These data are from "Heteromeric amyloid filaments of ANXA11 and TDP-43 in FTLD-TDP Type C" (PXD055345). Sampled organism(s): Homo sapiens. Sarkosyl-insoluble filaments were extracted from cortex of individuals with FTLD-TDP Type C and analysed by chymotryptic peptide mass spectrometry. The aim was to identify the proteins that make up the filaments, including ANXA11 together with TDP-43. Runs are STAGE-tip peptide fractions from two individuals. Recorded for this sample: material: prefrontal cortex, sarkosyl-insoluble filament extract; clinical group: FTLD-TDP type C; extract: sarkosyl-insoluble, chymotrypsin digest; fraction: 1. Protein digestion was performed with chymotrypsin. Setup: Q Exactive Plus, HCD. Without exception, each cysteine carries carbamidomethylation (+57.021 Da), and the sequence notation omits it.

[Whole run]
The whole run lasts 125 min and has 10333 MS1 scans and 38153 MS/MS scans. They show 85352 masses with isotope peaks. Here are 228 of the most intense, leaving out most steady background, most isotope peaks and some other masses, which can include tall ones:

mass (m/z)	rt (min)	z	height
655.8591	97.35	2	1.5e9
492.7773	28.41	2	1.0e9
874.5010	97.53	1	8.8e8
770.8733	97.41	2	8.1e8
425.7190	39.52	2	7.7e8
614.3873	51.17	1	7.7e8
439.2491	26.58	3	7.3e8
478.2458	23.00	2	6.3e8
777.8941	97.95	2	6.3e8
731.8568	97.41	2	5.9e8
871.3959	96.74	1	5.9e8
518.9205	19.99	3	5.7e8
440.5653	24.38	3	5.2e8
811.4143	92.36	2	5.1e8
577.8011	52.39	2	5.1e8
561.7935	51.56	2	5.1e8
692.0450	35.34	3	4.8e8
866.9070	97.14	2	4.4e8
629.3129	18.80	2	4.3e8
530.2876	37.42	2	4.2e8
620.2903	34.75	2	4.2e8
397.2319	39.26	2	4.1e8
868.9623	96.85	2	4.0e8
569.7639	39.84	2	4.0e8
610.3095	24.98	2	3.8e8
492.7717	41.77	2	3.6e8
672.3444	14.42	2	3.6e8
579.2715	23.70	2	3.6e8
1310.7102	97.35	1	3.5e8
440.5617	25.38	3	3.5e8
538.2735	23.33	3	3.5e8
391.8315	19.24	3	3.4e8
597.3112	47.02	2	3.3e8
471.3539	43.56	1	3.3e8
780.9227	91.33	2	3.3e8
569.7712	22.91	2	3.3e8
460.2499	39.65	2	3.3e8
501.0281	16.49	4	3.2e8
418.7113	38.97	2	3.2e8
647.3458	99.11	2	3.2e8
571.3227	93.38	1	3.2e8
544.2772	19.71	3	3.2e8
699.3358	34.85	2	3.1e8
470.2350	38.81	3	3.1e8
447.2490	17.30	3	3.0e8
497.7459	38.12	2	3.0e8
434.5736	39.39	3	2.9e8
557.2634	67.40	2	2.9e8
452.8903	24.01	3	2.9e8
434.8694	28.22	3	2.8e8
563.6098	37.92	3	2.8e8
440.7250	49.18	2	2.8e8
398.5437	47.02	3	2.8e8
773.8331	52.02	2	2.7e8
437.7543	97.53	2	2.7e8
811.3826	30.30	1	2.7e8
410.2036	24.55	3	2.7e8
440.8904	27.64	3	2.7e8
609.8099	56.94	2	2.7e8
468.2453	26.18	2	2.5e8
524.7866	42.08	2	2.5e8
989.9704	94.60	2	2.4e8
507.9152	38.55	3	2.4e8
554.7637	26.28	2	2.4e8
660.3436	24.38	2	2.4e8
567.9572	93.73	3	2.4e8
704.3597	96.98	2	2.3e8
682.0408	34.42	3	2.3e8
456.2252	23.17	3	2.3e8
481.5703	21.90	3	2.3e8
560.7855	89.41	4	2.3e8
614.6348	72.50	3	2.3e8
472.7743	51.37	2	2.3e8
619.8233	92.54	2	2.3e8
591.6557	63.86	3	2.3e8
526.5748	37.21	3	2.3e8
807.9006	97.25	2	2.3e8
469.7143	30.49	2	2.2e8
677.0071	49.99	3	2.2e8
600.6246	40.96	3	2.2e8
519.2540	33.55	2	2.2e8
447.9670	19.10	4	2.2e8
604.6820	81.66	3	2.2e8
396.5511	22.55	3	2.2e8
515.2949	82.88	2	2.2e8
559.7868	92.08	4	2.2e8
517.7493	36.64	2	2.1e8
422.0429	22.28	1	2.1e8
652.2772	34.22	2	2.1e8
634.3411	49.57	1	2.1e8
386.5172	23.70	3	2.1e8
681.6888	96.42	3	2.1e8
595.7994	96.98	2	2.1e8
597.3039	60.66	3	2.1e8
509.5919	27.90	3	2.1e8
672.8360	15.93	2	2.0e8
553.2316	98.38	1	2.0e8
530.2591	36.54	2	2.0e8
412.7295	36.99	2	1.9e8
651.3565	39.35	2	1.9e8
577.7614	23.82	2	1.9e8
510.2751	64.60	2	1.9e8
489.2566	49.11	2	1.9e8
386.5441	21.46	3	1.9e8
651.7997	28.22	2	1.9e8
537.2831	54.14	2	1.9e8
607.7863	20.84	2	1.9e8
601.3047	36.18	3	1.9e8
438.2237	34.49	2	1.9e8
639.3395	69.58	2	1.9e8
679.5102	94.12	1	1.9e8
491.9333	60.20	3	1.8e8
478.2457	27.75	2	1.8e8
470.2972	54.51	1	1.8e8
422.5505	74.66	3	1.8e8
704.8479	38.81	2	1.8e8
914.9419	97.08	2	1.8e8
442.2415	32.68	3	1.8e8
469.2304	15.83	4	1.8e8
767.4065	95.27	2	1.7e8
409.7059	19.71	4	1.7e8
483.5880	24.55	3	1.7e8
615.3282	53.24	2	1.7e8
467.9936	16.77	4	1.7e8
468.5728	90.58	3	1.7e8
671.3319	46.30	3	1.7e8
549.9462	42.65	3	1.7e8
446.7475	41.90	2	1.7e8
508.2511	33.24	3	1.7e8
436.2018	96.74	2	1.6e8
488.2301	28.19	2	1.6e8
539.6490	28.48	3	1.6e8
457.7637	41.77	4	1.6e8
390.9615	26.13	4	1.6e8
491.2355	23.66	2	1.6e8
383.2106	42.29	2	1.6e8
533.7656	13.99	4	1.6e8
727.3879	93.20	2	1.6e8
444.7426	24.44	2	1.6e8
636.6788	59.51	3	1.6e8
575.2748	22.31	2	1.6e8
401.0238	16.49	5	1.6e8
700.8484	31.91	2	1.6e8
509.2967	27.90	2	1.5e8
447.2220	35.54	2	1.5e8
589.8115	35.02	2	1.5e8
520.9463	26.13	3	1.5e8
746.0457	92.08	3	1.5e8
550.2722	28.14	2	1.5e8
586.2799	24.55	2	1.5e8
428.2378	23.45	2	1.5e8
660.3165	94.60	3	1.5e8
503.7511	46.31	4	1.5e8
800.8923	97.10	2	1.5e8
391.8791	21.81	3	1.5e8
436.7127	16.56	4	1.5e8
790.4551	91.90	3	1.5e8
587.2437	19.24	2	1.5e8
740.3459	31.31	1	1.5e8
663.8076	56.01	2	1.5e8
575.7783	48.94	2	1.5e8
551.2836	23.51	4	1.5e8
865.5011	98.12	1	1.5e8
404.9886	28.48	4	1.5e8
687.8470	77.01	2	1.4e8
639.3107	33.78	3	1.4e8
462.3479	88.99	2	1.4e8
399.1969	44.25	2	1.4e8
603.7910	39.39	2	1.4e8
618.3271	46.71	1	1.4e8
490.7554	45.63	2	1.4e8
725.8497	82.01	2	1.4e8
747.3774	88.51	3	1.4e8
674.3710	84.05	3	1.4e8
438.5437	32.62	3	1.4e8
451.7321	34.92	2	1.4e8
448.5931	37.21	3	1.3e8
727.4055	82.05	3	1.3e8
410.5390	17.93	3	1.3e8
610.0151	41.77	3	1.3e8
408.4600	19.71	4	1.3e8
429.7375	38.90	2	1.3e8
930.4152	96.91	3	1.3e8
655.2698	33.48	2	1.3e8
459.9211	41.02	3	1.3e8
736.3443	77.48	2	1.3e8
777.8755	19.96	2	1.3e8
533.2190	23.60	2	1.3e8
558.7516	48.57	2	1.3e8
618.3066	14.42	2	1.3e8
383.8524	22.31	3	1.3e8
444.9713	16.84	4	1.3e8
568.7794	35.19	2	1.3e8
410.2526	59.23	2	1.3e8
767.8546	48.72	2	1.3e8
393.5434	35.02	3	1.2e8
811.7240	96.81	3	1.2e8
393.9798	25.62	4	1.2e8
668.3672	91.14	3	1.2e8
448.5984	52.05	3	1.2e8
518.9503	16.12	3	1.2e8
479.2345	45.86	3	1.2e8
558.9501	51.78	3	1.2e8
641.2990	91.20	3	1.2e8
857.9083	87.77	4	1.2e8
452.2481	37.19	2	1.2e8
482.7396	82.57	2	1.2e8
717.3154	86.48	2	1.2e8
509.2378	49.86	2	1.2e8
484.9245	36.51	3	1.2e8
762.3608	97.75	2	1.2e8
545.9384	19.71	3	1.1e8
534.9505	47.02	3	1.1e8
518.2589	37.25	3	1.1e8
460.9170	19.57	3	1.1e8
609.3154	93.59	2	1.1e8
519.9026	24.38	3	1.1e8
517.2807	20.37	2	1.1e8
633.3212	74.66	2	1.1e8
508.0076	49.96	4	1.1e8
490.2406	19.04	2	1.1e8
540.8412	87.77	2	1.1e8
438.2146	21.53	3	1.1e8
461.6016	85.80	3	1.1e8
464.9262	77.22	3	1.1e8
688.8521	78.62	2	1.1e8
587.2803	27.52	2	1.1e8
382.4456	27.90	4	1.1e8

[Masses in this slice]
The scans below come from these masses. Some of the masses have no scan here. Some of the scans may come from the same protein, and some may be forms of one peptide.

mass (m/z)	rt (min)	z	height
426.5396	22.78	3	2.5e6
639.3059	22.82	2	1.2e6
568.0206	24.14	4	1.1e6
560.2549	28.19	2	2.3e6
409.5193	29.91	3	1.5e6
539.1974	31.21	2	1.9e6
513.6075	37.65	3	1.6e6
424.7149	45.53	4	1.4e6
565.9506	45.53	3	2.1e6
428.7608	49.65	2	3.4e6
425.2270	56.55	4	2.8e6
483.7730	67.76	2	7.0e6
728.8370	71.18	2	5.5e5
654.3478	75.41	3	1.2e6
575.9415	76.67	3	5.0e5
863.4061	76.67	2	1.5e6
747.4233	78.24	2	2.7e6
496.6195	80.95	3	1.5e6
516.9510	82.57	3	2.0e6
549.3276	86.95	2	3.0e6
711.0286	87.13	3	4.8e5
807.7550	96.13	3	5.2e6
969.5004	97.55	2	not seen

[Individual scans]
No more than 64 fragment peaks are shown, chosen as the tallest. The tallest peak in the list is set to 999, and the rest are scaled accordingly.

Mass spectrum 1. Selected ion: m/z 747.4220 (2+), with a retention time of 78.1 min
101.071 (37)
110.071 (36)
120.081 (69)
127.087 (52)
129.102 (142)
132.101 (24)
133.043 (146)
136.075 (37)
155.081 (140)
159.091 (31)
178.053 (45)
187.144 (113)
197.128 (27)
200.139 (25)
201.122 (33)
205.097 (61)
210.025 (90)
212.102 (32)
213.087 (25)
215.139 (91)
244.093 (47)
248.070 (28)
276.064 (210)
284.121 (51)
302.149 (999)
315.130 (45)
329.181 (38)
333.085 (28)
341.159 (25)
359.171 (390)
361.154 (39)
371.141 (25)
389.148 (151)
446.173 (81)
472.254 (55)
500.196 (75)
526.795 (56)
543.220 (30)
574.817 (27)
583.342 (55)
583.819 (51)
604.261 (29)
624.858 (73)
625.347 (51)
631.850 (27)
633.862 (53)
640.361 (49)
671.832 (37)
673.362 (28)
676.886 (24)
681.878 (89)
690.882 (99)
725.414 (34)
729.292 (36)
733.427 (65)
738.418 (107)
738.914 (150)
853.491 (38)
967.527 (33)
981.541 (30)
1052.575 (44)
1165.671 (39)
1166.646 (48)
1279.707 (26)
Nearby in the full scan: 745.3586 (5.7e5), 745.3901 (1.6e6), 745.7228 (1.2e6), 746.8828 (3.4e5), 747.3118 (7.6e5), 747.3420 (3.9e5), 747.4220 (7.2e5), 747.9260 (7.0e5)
Assignment: none found

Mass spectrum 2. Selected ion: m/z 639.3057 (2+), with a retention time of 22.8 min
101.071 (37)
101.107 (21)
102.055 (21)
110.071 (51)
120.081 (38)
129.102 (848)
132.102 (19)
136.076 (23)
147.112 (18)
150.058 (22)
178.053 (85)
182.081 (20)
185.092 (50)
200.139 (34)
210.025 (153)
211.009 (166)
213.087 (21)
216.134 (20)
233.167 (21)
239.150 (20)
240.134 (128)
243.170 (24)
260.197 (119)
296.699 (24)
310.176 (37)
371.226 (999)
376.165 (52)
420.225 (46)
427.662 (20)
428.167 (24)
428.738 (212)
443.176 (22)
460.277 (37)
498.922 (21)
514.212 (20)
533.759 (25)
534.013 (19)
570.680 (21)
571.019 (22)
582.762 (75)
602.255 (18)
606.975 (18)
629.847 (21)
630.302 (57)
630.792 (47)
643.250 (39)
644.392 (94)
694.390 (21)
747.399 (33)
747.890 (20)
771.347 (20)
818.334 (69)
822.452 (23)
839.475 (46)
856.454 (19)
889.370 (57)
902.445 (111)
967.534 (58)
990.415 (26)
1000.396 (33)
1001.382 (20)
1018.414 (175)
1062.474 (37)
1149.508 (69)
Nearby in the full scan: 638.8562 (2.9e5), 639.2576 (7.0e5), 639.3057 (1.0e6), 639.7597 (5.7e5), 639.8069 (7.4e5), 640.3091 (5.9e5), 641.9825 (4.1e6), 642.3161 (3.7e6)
Assignment: KSCPETDAEKL (high, 99%)
Source protein: Peroxisomal carnitine O-octanoyltransferase (CROT, Q9UKG9)
Marked peaks: y3-H2O 371.226, b9 1018.414, y2 260.197, y8 902.445, b7 818.334, y10 1149.508, b8 889.370, prec-H2O++ 630.302, b3 376.165, prec-NH3++ 630.792, y9 1062.474, y4 460.277, b9-H2O 1000.396, a9 990.415, y2-NH3 243.170, internal PETD 443.176, imm E 102.055, a1 101.107, b2 216.134, internal PETDA 514.212, b9-NH3 1001.382, y1 132.102, b5 602.255

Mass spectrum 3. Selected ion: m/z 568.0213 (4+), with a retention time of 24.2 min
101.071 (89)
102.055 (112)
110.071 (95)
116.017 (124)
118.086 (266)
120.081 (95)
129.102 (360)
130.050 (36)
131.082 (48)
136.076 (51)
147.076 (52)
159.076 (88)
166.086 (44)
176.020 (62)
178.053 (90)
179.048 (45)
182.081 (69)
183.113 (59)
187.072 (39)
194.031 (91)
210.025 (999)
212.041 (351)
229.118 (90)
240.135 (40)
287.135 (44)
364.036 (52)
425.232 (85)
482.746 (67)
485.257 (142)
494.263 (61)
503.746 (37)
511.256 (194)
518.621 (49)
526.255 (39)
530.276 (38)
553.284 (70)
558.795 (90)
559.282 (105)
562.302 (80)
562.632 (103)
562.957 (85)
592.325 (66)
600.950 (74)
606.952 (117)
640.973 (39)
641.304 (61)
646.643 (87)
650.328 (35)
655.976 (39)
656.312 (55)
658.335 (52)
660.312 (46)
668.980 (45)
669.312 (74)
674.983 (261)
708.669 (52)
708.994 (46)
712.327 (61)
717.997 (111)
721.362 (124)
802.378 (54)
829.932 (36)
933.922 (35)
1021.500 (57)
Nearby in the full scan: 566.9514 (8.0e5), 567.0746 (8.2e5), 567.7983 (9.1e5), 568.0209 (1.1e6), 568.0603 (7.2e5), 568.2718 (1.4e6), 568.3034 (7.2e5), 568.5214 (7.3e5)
Assignment: TGQAEAREHAKETGHTNFGEV (fairly high, 90%)
Source protein: Ubiquitin thioesterase OTU1 (YOD1, Q5VVQ6)
Marked peaks: y1 118.086, b19+++ 674.983, b17+++ 606.952, imm E 102.055, b20+++ 717.997, imm F 120.081, imm H 110.071, y2-H2O 229.118, imm Q 101.071, b2 159.076, b18+++ 13C 656.312, b15++ 802.378, a2 131.082, b3 287.135, b18+++ 655.976

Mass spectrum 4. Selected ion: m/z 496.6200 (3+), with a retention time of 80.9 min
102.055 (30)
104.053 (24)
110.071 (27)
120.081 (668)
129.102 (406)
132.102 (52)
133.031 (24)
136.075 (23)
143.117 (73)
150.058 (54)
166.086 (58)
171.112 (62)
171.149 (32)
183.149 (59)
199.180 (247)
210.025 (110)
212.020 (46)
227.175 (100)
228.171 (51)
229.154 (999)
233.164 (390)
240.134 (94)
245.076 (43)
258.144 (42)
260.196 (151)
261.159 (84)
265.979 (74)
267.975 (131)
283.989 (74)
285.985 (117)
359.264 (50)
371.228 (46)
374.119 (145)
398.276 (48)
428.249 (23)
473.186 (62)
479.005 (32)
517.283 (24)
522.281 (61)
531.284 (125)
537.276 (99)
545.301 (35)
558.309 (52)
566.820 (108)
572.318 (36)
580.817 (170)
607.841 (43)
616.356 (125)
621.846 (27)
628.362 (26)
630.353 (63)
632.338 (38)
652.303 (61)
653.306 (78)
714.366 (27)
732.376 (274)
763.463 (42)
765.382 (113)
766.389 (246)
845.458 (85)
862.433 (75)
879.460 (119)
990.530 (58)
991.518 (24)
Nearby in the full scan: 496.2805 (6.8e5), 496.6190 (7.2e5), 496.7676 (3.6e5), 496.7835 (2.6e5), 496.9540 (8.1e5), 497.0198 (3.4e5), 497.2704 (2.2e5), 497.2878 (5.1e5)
Assignment: KELGGFTEKAVVPL (high, 99%)
Source protein: Translocator protein (TSPO, P30536)
Marked peaks: y2 229.154, imm F 120.081, b11++ 580.817, b10++ 531.284, b2-H2O 240.134, b8 862.433, b12++ 630.353, b10-H2O++ 522.281, b9 990.530, y1 132.102, internal KAVV 398.276, b3 371.228, b2 258.144, b6 632.338, imm E 102.055, b4 428.249

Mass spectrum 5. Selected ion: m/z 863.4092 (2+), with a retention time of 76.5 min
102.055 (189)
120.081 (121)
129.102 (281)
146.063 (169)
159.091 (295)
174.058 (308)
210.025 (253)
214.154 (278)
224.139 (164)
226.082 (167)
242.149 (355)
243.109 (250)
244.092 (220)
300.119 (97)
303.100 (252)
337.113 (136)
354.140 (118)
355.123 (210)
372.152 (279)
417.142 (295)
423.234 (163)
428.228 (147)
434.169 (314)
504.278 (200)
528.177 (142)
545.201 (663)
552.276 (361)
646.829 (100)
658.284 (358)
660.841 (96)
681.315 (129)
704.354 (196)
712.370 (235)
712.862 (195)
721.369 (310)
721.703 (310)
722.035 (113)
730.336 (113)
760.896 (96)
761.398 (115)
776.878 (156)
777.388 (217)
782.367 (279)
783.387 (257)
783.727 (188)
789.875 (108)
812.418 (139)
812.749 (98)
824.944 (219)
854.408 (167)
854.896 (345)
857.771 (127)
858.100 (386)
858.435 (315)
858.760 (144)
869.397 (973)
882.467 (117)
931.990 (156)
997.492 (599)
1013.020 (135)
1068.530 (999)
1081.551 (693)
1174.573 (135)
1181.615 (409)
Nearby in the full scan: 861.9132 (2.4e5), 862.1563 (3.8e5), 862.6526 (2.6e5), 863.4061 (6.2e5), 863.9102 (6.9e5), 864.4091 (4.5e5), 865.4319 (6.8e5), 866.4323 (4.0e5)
Assignment: (+42.01)-MENQLAKSTEERTF (high, 99%)
Source protein: Peroxisomal carnitine O-octanoyltransferase (CROT, Q9UKG9)
Marked peaks: y9 1068.530, y7 869.397, b4 545.201, y8 997.492, y10 1181.615, y4 552.276, b5 658.284, internal QL 242.149, prec-NH3++ 854.896, b1 174.058, b3 417.142, internal ENQ 372.152, y6 782.367, internal QL-CO 214.154, b2 303.100, internal NQ 243.109, internal EN 244.092, imm E 102.055, a1 146.063, prec-H2O++ 854.408, internal EN-H2O 226.082, y3 423.234, y13++ 776.878, b4-NH3 528.177, y5 681.315, imm F 120.081, internal ENQ-H2O 354.140, y11-NH3++ 646.829

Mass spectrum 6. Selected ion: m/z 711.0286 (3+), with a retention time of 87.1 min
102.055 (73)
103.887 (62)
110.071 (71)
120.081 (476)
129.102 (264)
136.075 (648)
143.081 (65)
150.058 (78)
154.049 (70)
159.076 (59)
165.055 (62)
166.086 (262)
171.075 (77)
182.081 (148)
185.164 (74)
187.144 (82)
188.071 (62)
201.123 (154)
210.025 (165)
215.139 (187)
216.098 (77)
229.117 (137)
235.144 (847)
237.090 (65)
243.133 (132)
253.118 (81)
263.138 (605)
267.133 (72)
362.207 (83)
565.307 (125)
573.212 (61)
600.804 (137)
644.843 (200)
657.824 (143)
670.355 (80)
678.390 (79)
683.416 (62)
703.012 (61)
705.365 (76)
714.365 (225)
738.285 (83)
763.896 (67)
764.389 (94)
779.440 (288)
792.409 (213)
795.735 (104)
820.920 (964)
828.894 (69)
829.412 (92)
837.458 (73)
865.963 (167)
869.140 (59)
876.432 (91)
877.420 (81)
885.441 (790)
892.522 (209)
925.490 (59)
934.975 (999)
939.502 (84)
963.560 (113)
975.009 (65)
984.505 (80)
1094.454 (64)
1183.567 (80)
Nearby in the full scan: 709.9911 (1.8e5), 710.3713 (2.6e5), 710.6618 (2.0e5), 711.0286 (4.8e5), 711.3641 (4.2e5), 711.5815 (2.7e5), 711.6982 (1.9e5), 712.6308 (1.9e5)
Assignment: YVVEGGVLNPACAPEMRRL (high, 99%)
Source protein: Ubiquitin thioesterase OTU1 (YOD1, Q5VVQ6)
Marked peaks: y17++ 934.975, y15++ 820.920, a2 235.144, y16++ 885.441, imm Y 136.075, b2 263.138, y12++ 714.365, y14++ 792.409, internal VE-CO 201.123, y11++ 657.824, internal VE 229.117, y10++ 600.804, y16-H2O++ 876.432, b3 362.207, y10-NH3 1183.567, y18++ 984.505, imm E 102.055, y13++ 763.896

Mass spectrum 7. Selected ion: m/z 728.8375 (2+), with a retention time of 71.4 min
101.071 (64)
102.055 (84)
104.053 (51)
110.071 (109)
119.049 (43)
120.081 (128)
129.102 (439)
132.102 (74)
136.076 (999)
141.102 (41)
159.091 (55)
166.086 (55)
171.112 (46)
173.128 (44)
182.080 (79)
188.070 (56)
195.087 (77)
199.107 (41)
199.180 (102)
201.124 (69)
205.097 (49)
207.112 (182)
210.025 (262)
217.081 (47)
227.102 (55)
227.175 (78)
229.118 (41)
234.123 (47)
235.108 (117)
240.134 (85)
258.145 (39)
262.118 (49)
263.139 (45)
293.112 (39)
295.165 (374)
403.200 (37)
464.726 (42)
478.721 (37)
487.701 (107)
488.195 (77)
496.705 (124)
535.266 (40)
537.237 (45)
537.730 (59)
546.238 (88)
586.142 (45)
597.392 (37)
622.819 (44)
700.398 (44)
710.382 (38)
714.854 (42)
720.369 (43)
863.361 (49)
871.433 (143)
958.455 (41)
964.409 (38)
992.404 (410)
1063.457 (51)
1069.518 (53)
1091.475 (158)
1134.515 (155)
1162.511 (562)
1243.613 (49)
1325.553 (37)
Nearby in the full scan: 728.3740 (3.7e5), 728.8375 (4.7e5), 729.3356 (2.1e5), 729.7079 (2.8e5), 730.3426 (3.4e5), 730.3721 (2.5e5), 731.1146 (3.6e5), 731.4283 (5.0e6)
Assignment: NFDRDNTEVAYL (high, 99%)
Source protein: Insulin-degrading enzyme (IDE, P14735)
Marked peaks: imm Y 136.076, b10 1162.511, b8 992.404, y2 295.165, internal AY-CO 207.112, b9 1091.475, a10 1134.515, imm F 120.081, b8++ 496.705, internal AY 235.108, b8-H2O++ 487.701, b9++ 546.238, imm E 102.055, b8-NH3++ 488.195, y1 132.102, internal EV-CO 201.124, b9-NH3++ 537.730, b2 262.118, b7 863.361, a2 234.123, internal VA 171.112, b9-H2O++ 537.237, internal EV 229.118, a8 964.409

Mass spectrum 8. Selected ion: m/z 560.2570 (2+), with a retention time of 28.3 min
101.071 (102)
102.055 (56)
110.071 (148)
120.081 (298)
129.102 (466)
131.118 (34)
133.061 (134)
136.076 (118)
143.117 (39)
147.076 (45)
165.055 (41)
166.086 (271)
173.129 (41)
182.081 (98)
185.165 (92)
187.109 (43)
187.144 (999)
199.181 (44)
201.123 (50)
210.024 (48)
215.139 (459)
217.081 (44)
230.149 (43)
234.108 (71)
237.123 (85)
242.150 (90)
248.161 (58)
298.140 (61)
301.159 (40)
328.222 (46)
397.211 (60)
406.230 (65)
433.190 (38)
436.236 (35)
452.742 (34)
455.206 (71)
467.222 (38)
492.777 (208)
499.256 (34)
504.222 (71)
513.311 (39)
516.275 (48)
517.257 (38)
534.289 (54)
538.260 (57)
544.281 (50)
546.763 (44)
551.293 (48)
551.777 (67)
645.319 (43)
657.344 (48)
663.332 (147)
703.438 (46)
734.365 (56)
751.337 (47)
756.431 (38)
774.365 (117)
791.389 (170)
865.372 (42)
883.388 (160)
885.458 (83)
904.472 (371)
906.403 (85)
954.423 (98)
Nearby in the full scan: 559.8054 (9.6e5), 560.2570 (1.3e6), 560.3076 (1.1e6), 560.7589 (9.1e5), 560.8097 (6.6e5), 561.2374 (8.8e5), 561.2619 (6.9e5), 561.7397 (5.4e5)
Assignment: LSEHAGSSNAF (high, 99%)
Source protein: Insulin-degrading enzyme (IDE, P14735)
Marked peaks: imm F 120.081, y1 166.086, b9 883.388, imm H 110.071, b10 954.423, y2 237.123, b5 538.260, imm E 102.055, b2 201.123, b8-H2O 751.337, b9-H2O 865.372, a2 173.129, b9-H2O++ 433.190, b4 467.222

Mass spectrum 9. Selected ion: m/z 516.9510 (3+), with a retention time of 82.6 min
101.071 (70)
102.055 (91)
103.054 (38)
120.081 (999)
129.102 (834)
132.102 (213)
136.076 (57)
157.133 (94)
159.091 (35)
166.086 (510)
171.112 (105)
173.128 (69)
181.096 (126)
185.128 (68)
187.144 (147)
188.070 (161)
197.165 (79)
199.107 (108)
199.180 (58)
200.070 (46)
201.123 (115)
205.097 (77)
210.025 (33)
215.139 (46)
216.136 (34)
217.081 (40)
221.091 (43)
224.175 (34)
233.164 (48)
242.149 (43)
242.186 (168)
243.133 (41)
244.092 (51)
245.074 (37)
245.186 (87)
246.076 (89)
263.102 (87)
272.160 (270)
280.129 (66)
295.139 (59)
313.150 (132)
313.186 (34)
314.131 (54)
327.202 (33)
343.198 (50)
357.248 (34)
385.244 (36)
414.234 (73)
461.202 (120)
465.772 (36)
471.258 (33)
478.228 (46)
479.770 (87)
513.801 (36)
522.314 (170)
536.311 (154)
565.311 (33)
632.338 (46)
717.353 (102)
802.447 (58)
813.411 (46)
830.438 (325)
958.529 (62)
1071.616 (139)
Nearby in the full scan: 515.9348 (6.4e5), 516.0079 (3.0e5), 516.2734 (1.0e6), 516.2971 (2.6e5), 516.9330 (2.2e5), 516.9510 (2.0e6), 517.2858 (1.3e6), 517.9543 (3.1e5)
Assignment: KLPTKNEFIPTNF (fairly high, 90%)
Source protein: Insulin-degrading enzyme (IDE, P14735)
Marked peaks: imm F 120.081, y1 166.086, b2 242.186, b9++ 536.311, b9 1071.616, internal PTN 313.150, y4-NH3 461.202, internal PTKNEF 717.353, imm E 102.055, b8++ 479.770, y2-NH3 263.102, y2 280.129, b8 958.529, internal PTN-H2O 295.139, y4 478.228, b2-H2O 224.175, b8-NH3++ 471.258, internal PTK 327.202

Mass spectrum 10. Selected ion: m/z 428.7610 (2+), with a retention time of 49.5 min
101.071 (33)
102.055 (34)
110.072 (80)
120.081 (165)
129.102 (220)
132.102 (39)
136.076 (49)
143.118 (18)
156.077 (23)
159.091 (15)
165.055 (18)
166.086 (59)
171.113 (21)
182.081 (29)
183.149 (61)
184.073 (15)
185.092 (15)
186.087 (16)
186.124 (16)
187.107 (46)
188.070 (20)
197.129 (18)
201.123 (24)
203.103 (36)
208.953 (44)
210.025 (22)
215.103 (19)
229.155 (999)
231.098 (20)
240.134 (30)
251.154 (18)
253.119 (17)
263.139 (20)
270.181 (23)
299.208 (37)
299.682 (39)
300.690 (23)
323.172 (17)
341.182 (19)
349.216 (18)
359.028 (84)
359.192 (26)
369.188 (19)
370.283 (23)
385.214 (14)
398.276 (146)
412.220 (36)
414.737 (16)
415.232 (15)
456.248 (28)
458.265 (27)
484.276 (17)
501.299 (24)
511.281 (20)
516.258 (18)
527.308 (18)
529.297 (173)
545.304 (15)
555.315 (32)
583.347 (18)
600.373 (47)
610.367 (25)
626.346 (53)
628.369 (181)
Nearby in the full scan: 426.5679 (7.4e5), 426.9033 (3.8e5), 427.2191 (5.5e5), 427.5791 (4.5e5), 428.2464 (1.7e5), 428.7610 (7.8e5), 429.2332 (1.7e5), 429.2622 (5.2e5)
Relative to scan 4, this peptide measures about 631.33 Da lighter. The peaks in common include that scan's y1 and y2. Shifted by that mass: that scan's b8 to 231.098 (b2 here), b9 to 359.192 (b3 here).
Assignment: TEKAVVPL (fairly high, 90%)
Source protein: Translocator protein (TSPO, P30536)
Marked peaks: y2 229.155, b6 628.369, b5 529.297, internal KAVV 398.276, a6 600.373, y1 132.102, internal KAV 299.208, b4-H2O 412.220, a2 203.103, imm E 102.055, b3 359.192, a5 501.299, internal AVV 270.181, internal AV 171.113, b2 231.098, b3-H2O 341.182, internal AV-CO 143.118, internal VP 197.129

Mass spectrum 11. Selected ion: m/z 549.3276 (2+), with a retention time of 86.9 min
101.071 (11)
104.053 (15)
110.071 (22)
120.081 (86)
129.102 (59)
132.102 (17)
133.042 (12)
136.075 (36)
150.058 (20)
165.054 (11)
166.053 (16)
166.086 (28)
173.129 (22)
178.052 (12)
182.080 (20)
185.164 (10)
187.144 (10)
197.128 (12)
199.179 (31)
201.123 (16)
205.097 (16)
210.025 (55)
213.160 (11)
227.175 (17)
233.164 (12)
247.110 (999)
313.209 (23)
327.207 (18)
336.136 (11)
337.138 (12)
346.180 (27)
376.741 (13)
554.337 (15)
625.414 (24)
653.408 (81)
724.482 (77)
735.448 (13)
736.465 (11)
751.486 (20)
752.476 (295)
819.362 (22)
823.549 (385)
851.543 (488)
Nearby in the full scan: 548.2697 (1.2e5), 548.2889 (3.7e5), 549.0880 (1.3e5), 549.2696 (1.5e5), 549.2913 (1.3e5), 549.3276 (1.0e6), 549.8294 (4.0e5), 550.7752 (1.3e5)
Assignment: LRVQGVVVPM (high, 99%)
Source protein: Peroxisomal carnitine O-octanoyltransferase (CROT, Q9UKG9)
Marked peaks: y2 247.110, b8 851.543, a8 823.549, b7 752.476, b6 653.408, a7 724.482, y3 346.180, a6 625.414, y1 150.058, b6++ 327.207, b5 554.337, imm M 104.053, b7-NH3 735.448, b7++ 376.741, internal VP 197.128, imm Q 101.071

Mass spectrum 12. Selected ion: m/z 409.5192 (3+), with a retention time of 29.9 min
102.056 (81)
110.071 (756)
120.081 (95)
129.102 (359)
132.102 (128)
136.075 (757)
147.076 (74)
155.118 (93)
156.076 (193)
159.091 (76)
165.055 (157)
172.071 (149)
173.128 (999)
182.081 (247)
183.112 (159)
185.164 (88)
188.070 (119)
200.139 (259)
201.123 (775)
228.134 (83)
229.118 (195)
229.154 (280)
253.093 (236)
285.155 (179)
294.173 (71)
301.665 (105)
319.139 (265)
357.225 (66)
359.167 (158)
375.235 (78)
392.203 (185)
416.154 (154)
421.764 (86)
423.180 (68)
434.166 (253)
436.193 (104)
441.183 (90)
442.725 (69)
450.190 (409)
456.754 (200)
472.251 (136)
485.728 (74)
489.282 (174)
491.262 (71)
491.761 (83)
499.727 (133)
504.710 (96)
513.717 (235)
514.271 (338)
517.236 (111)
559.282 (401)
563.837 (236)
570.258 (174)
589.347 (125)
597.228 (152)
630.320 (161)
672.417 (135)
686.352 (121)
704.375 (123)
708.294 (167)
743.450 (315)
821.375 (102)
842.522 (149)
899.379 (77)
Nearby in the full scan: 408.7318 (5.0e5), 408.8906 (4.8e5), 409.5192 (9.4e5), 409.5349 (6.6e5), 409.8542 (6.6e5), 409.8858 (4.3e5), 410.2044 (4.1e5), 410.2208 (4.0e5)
Assignment: SLRSDAYDHY (high, 99%)
Source protein: Serine/threonine-protein kinase SIK3 (SIK3, Q9Y2K2)
Marked peaks: a2 173.128, b2 201.123, imm Y 136.075, imm H 110.071, b5 559.282, y2 319.139, y3 434.166, y1 182.081, internal DH 253.093, y8++ 513.717, y9++ 570.258, b6 630.320, b2-H2O 183.112, internal RSD 359.167, y3-H2O 416.154, y4 597.228, internal LRSD 472.251, y8-H2O++ 504.710, b3 357.225

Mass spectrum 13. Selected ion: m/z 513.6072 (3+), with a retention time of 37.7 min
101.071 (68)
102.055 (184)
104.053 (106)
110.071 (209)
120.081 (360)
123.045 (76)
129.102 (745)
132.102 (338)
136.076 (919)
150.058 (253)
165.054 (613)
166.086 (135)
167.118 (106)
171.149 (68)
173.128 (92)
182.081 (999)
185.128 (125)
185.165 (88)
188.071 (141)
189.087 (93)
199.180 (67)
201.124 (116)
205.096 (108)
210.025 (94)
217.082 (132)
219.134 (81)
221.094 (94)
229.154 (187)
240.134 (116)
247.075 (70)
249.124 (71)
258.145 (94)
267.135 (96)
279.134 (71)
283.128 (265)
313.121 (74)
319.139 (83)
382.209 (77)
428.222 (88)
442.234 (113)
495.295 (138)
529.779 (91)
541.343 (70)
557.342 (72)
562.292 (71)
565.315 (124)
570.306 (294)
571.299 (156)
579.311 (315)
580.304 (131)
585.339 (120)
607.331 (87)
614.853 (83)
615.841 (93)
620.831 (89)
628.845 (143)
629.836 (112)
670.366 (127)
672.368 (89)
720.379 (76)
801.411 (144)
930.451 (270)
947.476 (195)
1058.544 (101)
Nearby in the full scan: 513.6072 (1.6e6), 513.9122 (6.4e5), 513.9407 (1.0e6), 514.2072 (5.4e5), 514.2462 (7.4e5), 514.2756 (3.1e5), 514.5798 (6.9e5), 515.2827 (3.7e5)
Assignment: VLRSESEEKVVTY (high, 99%)
Source protein: Inositol polyphosphate-5-phosphatase A (INPP5A, Q14642)
Marked peaks: y1 182.081, imm Y 136.076, b10++ 579.311, b10-H2O++ 570.306, b8 930.451, y2 283.128, imm E 102.055, b7 801.411, b11++ 628.845, b12-H2O++ 670.366, b5 585.339, b9 1058.544, b9++ 529.779, b6 672.368, a2 185.165, y12++ 720.379, a5 557.342

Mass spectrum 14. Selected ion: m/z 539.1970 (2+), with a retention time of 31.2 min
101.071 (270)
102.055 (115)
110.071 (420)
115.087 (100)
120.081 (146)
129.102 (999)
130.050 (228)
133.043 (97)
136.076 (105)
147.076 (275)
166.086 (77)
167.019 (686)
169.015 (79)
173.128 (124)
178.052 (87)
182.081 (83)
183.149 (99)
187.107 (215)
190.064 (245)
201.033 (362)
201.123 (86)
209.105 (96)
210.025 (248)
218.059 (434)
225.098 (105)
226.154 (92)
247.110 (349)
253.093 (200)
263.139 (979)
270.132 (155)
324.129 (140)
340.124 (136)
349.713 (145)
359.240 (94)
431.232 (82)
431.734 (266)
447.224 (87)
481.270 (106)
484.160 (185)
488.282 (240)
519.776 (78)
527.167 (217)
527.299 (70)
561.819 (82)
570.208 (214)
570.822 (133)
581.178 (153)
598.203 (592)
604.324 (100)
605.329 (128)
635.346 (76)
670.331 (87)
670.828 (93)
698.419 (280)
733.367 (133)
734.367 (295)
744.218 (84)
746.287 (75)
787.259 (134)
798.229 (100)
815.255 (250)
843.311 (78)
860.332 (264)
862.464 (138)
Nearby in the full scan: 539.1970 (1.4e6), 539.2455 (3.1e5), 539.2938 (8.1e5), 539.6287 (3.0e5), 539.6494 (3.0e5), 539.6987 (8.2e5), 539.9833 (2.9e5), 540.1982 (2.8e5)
Assignment: GCNCDHAPF (high, 99%)
Source protein: Peroxisomal carnitine O-octanoyltransferase (CROT, Q9UKG9)
Marked peaks: y2 263.139, b2 218.059, imm H 110.071, y7 860.332, b7 815.255, a2 190.064, internal NCDH 527.167, internal CDHA 484.160, imm F 120.081, internal DHA 324.129, a7 787.259, b7-NH3 798.229, imm C(cam) 133.043, b6 744.218, y7-NH3 843.311, y1 166.086, y6 746.287

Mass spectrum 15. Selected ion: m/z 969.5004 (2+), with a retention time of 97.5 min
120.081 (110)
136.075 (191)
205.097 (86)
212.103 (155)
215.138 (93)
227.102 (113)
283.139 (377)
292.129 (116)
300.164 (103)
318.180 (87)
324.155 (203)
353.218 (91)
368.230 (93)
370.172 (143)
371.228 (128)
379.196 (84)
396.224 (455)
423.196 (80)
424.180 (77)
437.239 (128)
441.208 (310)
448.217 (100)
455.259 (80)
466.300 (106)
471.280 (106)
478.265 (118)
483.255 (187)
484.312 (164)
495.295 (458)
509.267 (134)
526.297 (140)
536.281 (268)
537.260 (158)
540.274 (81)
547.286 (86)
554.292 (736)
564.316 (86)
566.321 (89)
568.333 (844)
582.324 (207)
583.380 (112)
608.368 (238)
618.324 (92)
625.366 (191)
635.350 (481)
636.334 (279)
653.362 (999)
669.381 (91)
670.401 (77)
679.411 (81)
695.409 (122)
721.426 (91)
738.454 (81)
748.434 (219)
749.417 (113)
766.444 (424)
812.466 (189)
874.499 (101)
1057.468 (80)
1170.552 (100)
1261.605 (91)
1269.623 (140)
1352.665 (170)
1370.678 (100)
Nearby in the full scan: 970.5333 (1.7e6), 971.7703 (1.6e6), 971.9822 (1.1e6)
Assignment: VFDVIHEGCLVTPPELL (fairly high, 90%)
Source protein: Peroxisomal carnitine O-octanoyltransferase (CROT, Q9UKG9)
Marked peaks: y5 568.333, b12-H2O 1352.665, b11 1269.623, imm F 120.081, y4 471.280, b10 1170.552, b12 1370.678, y6 669.381, b9 1057.468

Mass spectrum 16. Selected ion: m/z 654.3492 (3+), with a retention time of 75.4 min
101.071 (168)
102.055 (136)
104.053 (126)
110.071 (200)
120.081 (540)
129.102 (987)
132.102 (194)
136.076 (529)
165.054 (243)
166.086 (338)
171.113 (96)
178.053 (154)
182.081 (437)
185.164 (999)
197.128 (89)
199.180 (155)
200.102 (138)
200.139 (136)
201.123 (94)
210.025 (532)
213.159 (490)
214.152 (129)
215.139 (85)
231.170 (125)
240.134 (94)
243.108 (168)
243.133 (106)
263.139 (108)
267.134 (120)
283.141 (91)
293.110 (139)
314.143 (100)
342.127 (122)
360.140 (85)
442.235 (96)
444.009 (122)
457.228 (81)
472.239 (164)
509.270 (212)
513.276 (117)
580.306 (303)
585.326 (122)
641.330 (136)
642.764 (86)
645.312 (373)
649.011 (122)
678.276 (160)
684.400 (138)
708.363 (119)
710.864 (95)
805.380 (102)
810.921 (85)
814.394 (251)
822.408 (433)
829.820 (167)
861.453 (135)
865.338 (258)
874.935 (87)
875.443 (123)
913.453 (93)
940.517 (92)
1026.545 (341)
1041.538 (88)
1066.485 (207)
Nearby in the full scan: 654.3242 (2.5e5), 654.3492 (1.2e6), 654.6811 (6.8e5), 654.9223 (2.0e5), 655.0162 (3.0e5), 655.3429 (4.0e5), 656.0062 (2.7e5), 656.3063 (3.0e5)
Assignment: IVDEKVLNDINQAKAQY (high, 99%)
Source protein: Peroxisomal carnitine O-octanoyltransferase (CROT, Q9UKG9)
Marked peaks: a2 185.164, imm Y 136.076, b2 213.159, y1 182.081, y7 822.408, b9 1026.545, y5 580.306, y4 509.270, imm Q 101.071, internal VDEK 472.239, y2-NH3 293.110, imm E 102.055, y15++ 13C 875.443, b5 585.326, y6 708.363, y7-NH3 805.380, internal NQA 314.143, y15++ 874.935, b4 457.228

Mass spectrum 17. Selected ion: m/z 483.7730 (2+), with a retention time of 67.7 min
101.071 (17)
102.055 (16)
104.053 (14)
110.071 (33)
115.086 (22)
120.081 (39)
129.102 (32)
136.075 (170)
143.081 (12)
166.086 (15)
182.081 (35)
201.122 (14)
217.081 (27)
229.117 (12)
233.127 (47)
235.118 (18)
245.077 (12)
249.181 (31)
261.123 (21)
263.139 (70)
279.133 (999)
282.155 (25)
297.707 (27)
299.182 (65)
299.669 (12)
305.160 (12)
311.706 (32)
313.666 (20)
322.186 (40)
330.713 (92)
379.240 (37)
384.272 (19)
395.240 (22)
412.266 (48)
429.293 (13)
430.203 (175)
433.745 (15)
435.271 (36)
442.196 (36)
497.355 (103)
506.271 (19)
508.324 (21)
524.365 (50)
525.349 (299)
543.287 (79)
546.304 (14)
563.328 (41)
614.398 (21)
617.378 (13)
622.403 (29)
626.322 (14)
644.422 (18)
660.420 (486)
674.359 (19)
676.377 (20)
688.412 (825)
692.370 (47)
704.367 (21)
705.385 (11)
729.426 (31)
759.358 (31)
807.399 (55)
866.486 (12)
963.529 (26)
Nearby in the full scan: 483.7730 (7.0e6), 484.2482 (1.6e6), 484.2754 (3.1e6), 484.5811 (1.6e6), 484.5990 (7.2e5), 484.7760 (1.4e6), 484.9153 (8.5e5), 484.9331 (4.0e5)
Assignment: AARLLYPY (high, 99%)
Source protein: Translocator protein (TSPO, P30536)
Marked peaks: y2 279.133, b6 688.412, a6 660.420, b5 525.349, imm Y 136.075, a5 497.355, b3 299.182, b4 412.266, y3 442.196, y1 182.081, b3-NH3 282.155, a2 115.086, b4-NH3 395.240, b5-NH3 508.324, y2-H2O 261.123, a4 384.272, b2 143.081

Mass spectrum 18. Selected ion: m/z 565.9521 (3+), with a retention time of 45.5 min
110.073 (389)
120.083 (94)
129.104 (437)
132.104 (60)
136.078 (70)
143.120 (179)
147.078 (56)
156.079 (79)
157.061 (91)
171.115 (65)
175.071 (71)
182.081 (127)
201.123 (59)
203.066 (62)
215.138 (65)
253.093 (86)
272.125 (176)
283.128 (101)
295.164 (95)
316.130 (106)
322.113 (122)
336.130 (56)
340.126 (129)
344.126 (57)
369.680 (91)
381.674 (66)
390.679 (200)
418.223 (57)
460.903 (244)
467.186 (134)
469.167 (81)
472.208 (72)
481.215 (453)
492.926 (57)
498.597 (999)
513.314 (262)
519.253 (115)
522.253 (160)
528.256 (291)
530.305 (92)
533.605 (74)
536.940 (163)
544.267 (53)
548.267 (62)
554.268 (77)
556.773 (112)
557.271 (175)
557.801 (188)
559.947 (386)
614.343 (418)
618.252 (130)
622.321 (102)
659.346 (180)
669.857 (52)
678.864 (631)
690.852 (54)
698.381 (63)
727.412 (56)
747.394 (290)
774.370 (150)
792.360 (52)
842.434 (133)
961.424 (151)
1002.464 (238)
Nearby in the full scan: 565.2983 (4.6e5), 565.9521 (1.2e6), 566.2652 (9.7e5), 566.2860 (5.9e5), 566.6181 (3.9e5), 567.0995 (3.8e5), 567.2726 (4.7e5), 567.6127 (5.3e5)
Assignment: SDHELRALDENQRL (high, 99%)
Source protein: Large ribosomal subunit protein mL46 (MRPL46, Q9H2W6)
Marked peaks: y12+++ 498.597, y11++ 678.864, y10++ 614.343, imm H 110.073, prec-H2O+++ 559.947, internal ENQR 528.256, y12++ 747.394, y9++ 557.801, y5 659.346, y13+++ 536.940, y6 774.370, b3 340.126, b3-H2O 322.113, b9++ 519.253, y4 530.305, b6++ 369.680, b4 469.167, a2 175.071, b2 203.066, y1 132.104, y11-H2O++ 669.857, b7-NH3 792.360

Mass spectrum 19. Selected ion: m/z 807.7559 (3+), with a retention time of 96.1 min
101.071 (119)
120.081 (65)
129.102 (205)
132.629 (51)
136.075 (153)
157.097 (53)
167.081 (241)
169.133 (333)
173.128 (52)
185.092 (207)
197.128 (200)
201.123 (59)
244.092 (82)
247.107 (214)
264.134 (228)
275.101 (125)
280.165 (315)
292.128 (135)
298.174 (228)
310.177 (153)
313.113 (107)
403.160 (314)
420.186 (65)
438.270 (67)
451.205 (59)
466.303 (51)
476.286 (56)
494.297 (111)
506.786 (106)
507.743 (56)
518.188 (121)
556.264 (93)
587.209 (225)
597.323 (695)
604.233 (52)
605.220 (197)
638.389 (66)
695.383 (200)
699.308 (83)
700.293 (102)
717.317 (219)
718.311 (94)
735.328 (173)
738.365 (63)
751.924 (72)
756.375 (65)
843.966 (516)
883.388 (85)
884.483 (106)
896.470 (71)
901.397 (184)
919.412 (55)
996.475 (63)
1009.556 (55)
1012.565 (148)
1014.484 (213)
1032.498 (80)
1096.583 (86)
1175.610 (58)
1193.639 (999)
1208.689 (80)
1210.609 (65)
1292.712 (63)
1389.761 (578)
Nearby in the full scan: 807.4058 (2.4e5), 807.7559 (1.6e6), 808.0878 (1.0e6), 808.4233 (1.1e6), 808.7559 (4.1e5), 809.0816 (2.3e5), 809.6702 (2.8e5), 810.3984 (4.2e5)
Assignment: QYQDSLPSLPVPSLEESLKKY (high, 99%)
Source protein: Peroxisomal carnitine O-octanoyltransferase (CROT, Q9UKG9)
Marked peaks: y10 1193.639, y10++ 597.323, y12 1389.761, y15++ 843.966, internal PV-CO 169.133, internal SLP-H2O 280.165, b3-NH3 403.160, internal PS-H2O 167.081, internal SLP 298.174, a2 264.134, b6-H2O 717.317, b9-H2O 1014.484, internal PS 185.092, y12++ 695.383, internal PV 197.128, b5-NH3 605.220, b8-H2O 901.397, b6 735.328, y2 310.177, imm Y 136.075, b2 292.128, b2-NH3 275.101, b4-NH3 518.188, a1 101.071, internal PSLPV 494.297, internal PSLEE 556.264, y9 1096.583, internal QD 244.092, b9 1032.498, y13++ 751.924, y7 896.470, y3 438.270, y5 638.389, b11-H2O 1210.609, b3 420.186, y11 1292.712, internal SL 201.123, y8 1009.556, b8 919.412, internal PS-CO 157.097, b5-H2O 604.233, internal SL-CO 173.128

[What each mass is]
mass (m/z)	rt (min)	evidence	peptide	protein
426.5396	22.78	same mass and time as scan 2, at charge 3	KSCPETDAEKL	CROT
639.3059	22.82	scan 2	KSCPETDAEKL	CROT
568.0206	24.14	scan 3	TGQAEAREHAKETGHTNFGEV	YOD1
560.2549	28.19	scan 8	LSEHAGSSNAF	IDE
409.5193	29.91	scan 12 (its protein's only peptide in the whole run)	SLRSDAYDHY	SIK3 (rests on one peptide)
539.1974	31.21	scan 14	GCNCDHAPF	CROT
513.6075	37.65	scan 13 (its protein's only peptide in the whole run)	VLRSESEEKVVTY	INPP5A (rests on one peptide)
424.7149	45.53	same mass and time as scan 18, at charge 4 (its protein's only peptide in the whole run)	SDHELRALDENQRL	MRPL46 (rests on one peptide)
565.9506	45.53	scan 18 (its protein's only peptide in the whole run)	SDHELRALDENQRL	MRPL46 (rests on one peptide)
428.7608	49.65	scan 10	TEKAVVPL	TSPO
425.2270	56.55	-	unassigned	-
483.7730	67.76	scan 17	AARLLYPY	TSPO
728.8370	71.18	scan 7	NFDRDNTEVAYL	IDE
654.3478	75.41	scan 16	IVDEKVLNDINQAKAQY	CROT
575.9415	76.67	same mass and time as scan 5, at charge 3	(+42.01)-MENQLAKSTEERTF	CROT
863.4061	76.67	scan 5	(+42.01)-MENQLAKSTEERTF	CROT
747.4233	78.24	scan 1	unassigned	-
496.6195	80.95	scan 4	KELGGFTEKAVVPL	TSPO
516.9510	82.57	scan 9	KLPTKNEFIPTNF	IDE
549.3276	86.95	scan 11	LRVQGVVVPM	CROT
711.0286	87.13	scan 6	YVVEGGVLNPACAPEMRRL	YOD1
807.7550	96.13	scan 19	QYQDSLPSLPVPSLEESLKKY	CROT
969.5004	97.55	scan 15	VFDVIHEGCLVTPPELL	CROT

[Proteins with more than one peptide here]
- Scans 2, 5, 11, 14, 15, 16 and 19: 7 peptides of Peroxisomal carnitine O-octanoyltransferase (CROT, Q9UKG9). These scans cover residues 1-35, 202-218, 322-330, 371-387, 549-558 and 582-592 of its 612 residues.
- Scans 3 and 6: 2 peptides of Ubiquitin thioesterase OTU1 (YOD1, Q5VVQ6). These scans cover residues 167-185 and 328-348 of its 348 residues.
- Scans 4, 10 and 17: 3 peptides of Translocator protein (TSPO, P30536). These scans cover residues 69-82 and 133-140 of its 169 residues.
- Scans 7, 8 and 9: 3 peptides of Insulin-degrading enzyme (IDE, P14735). These scans cover residues 131-141, 523-535 and 917-928 of its 1019 residues.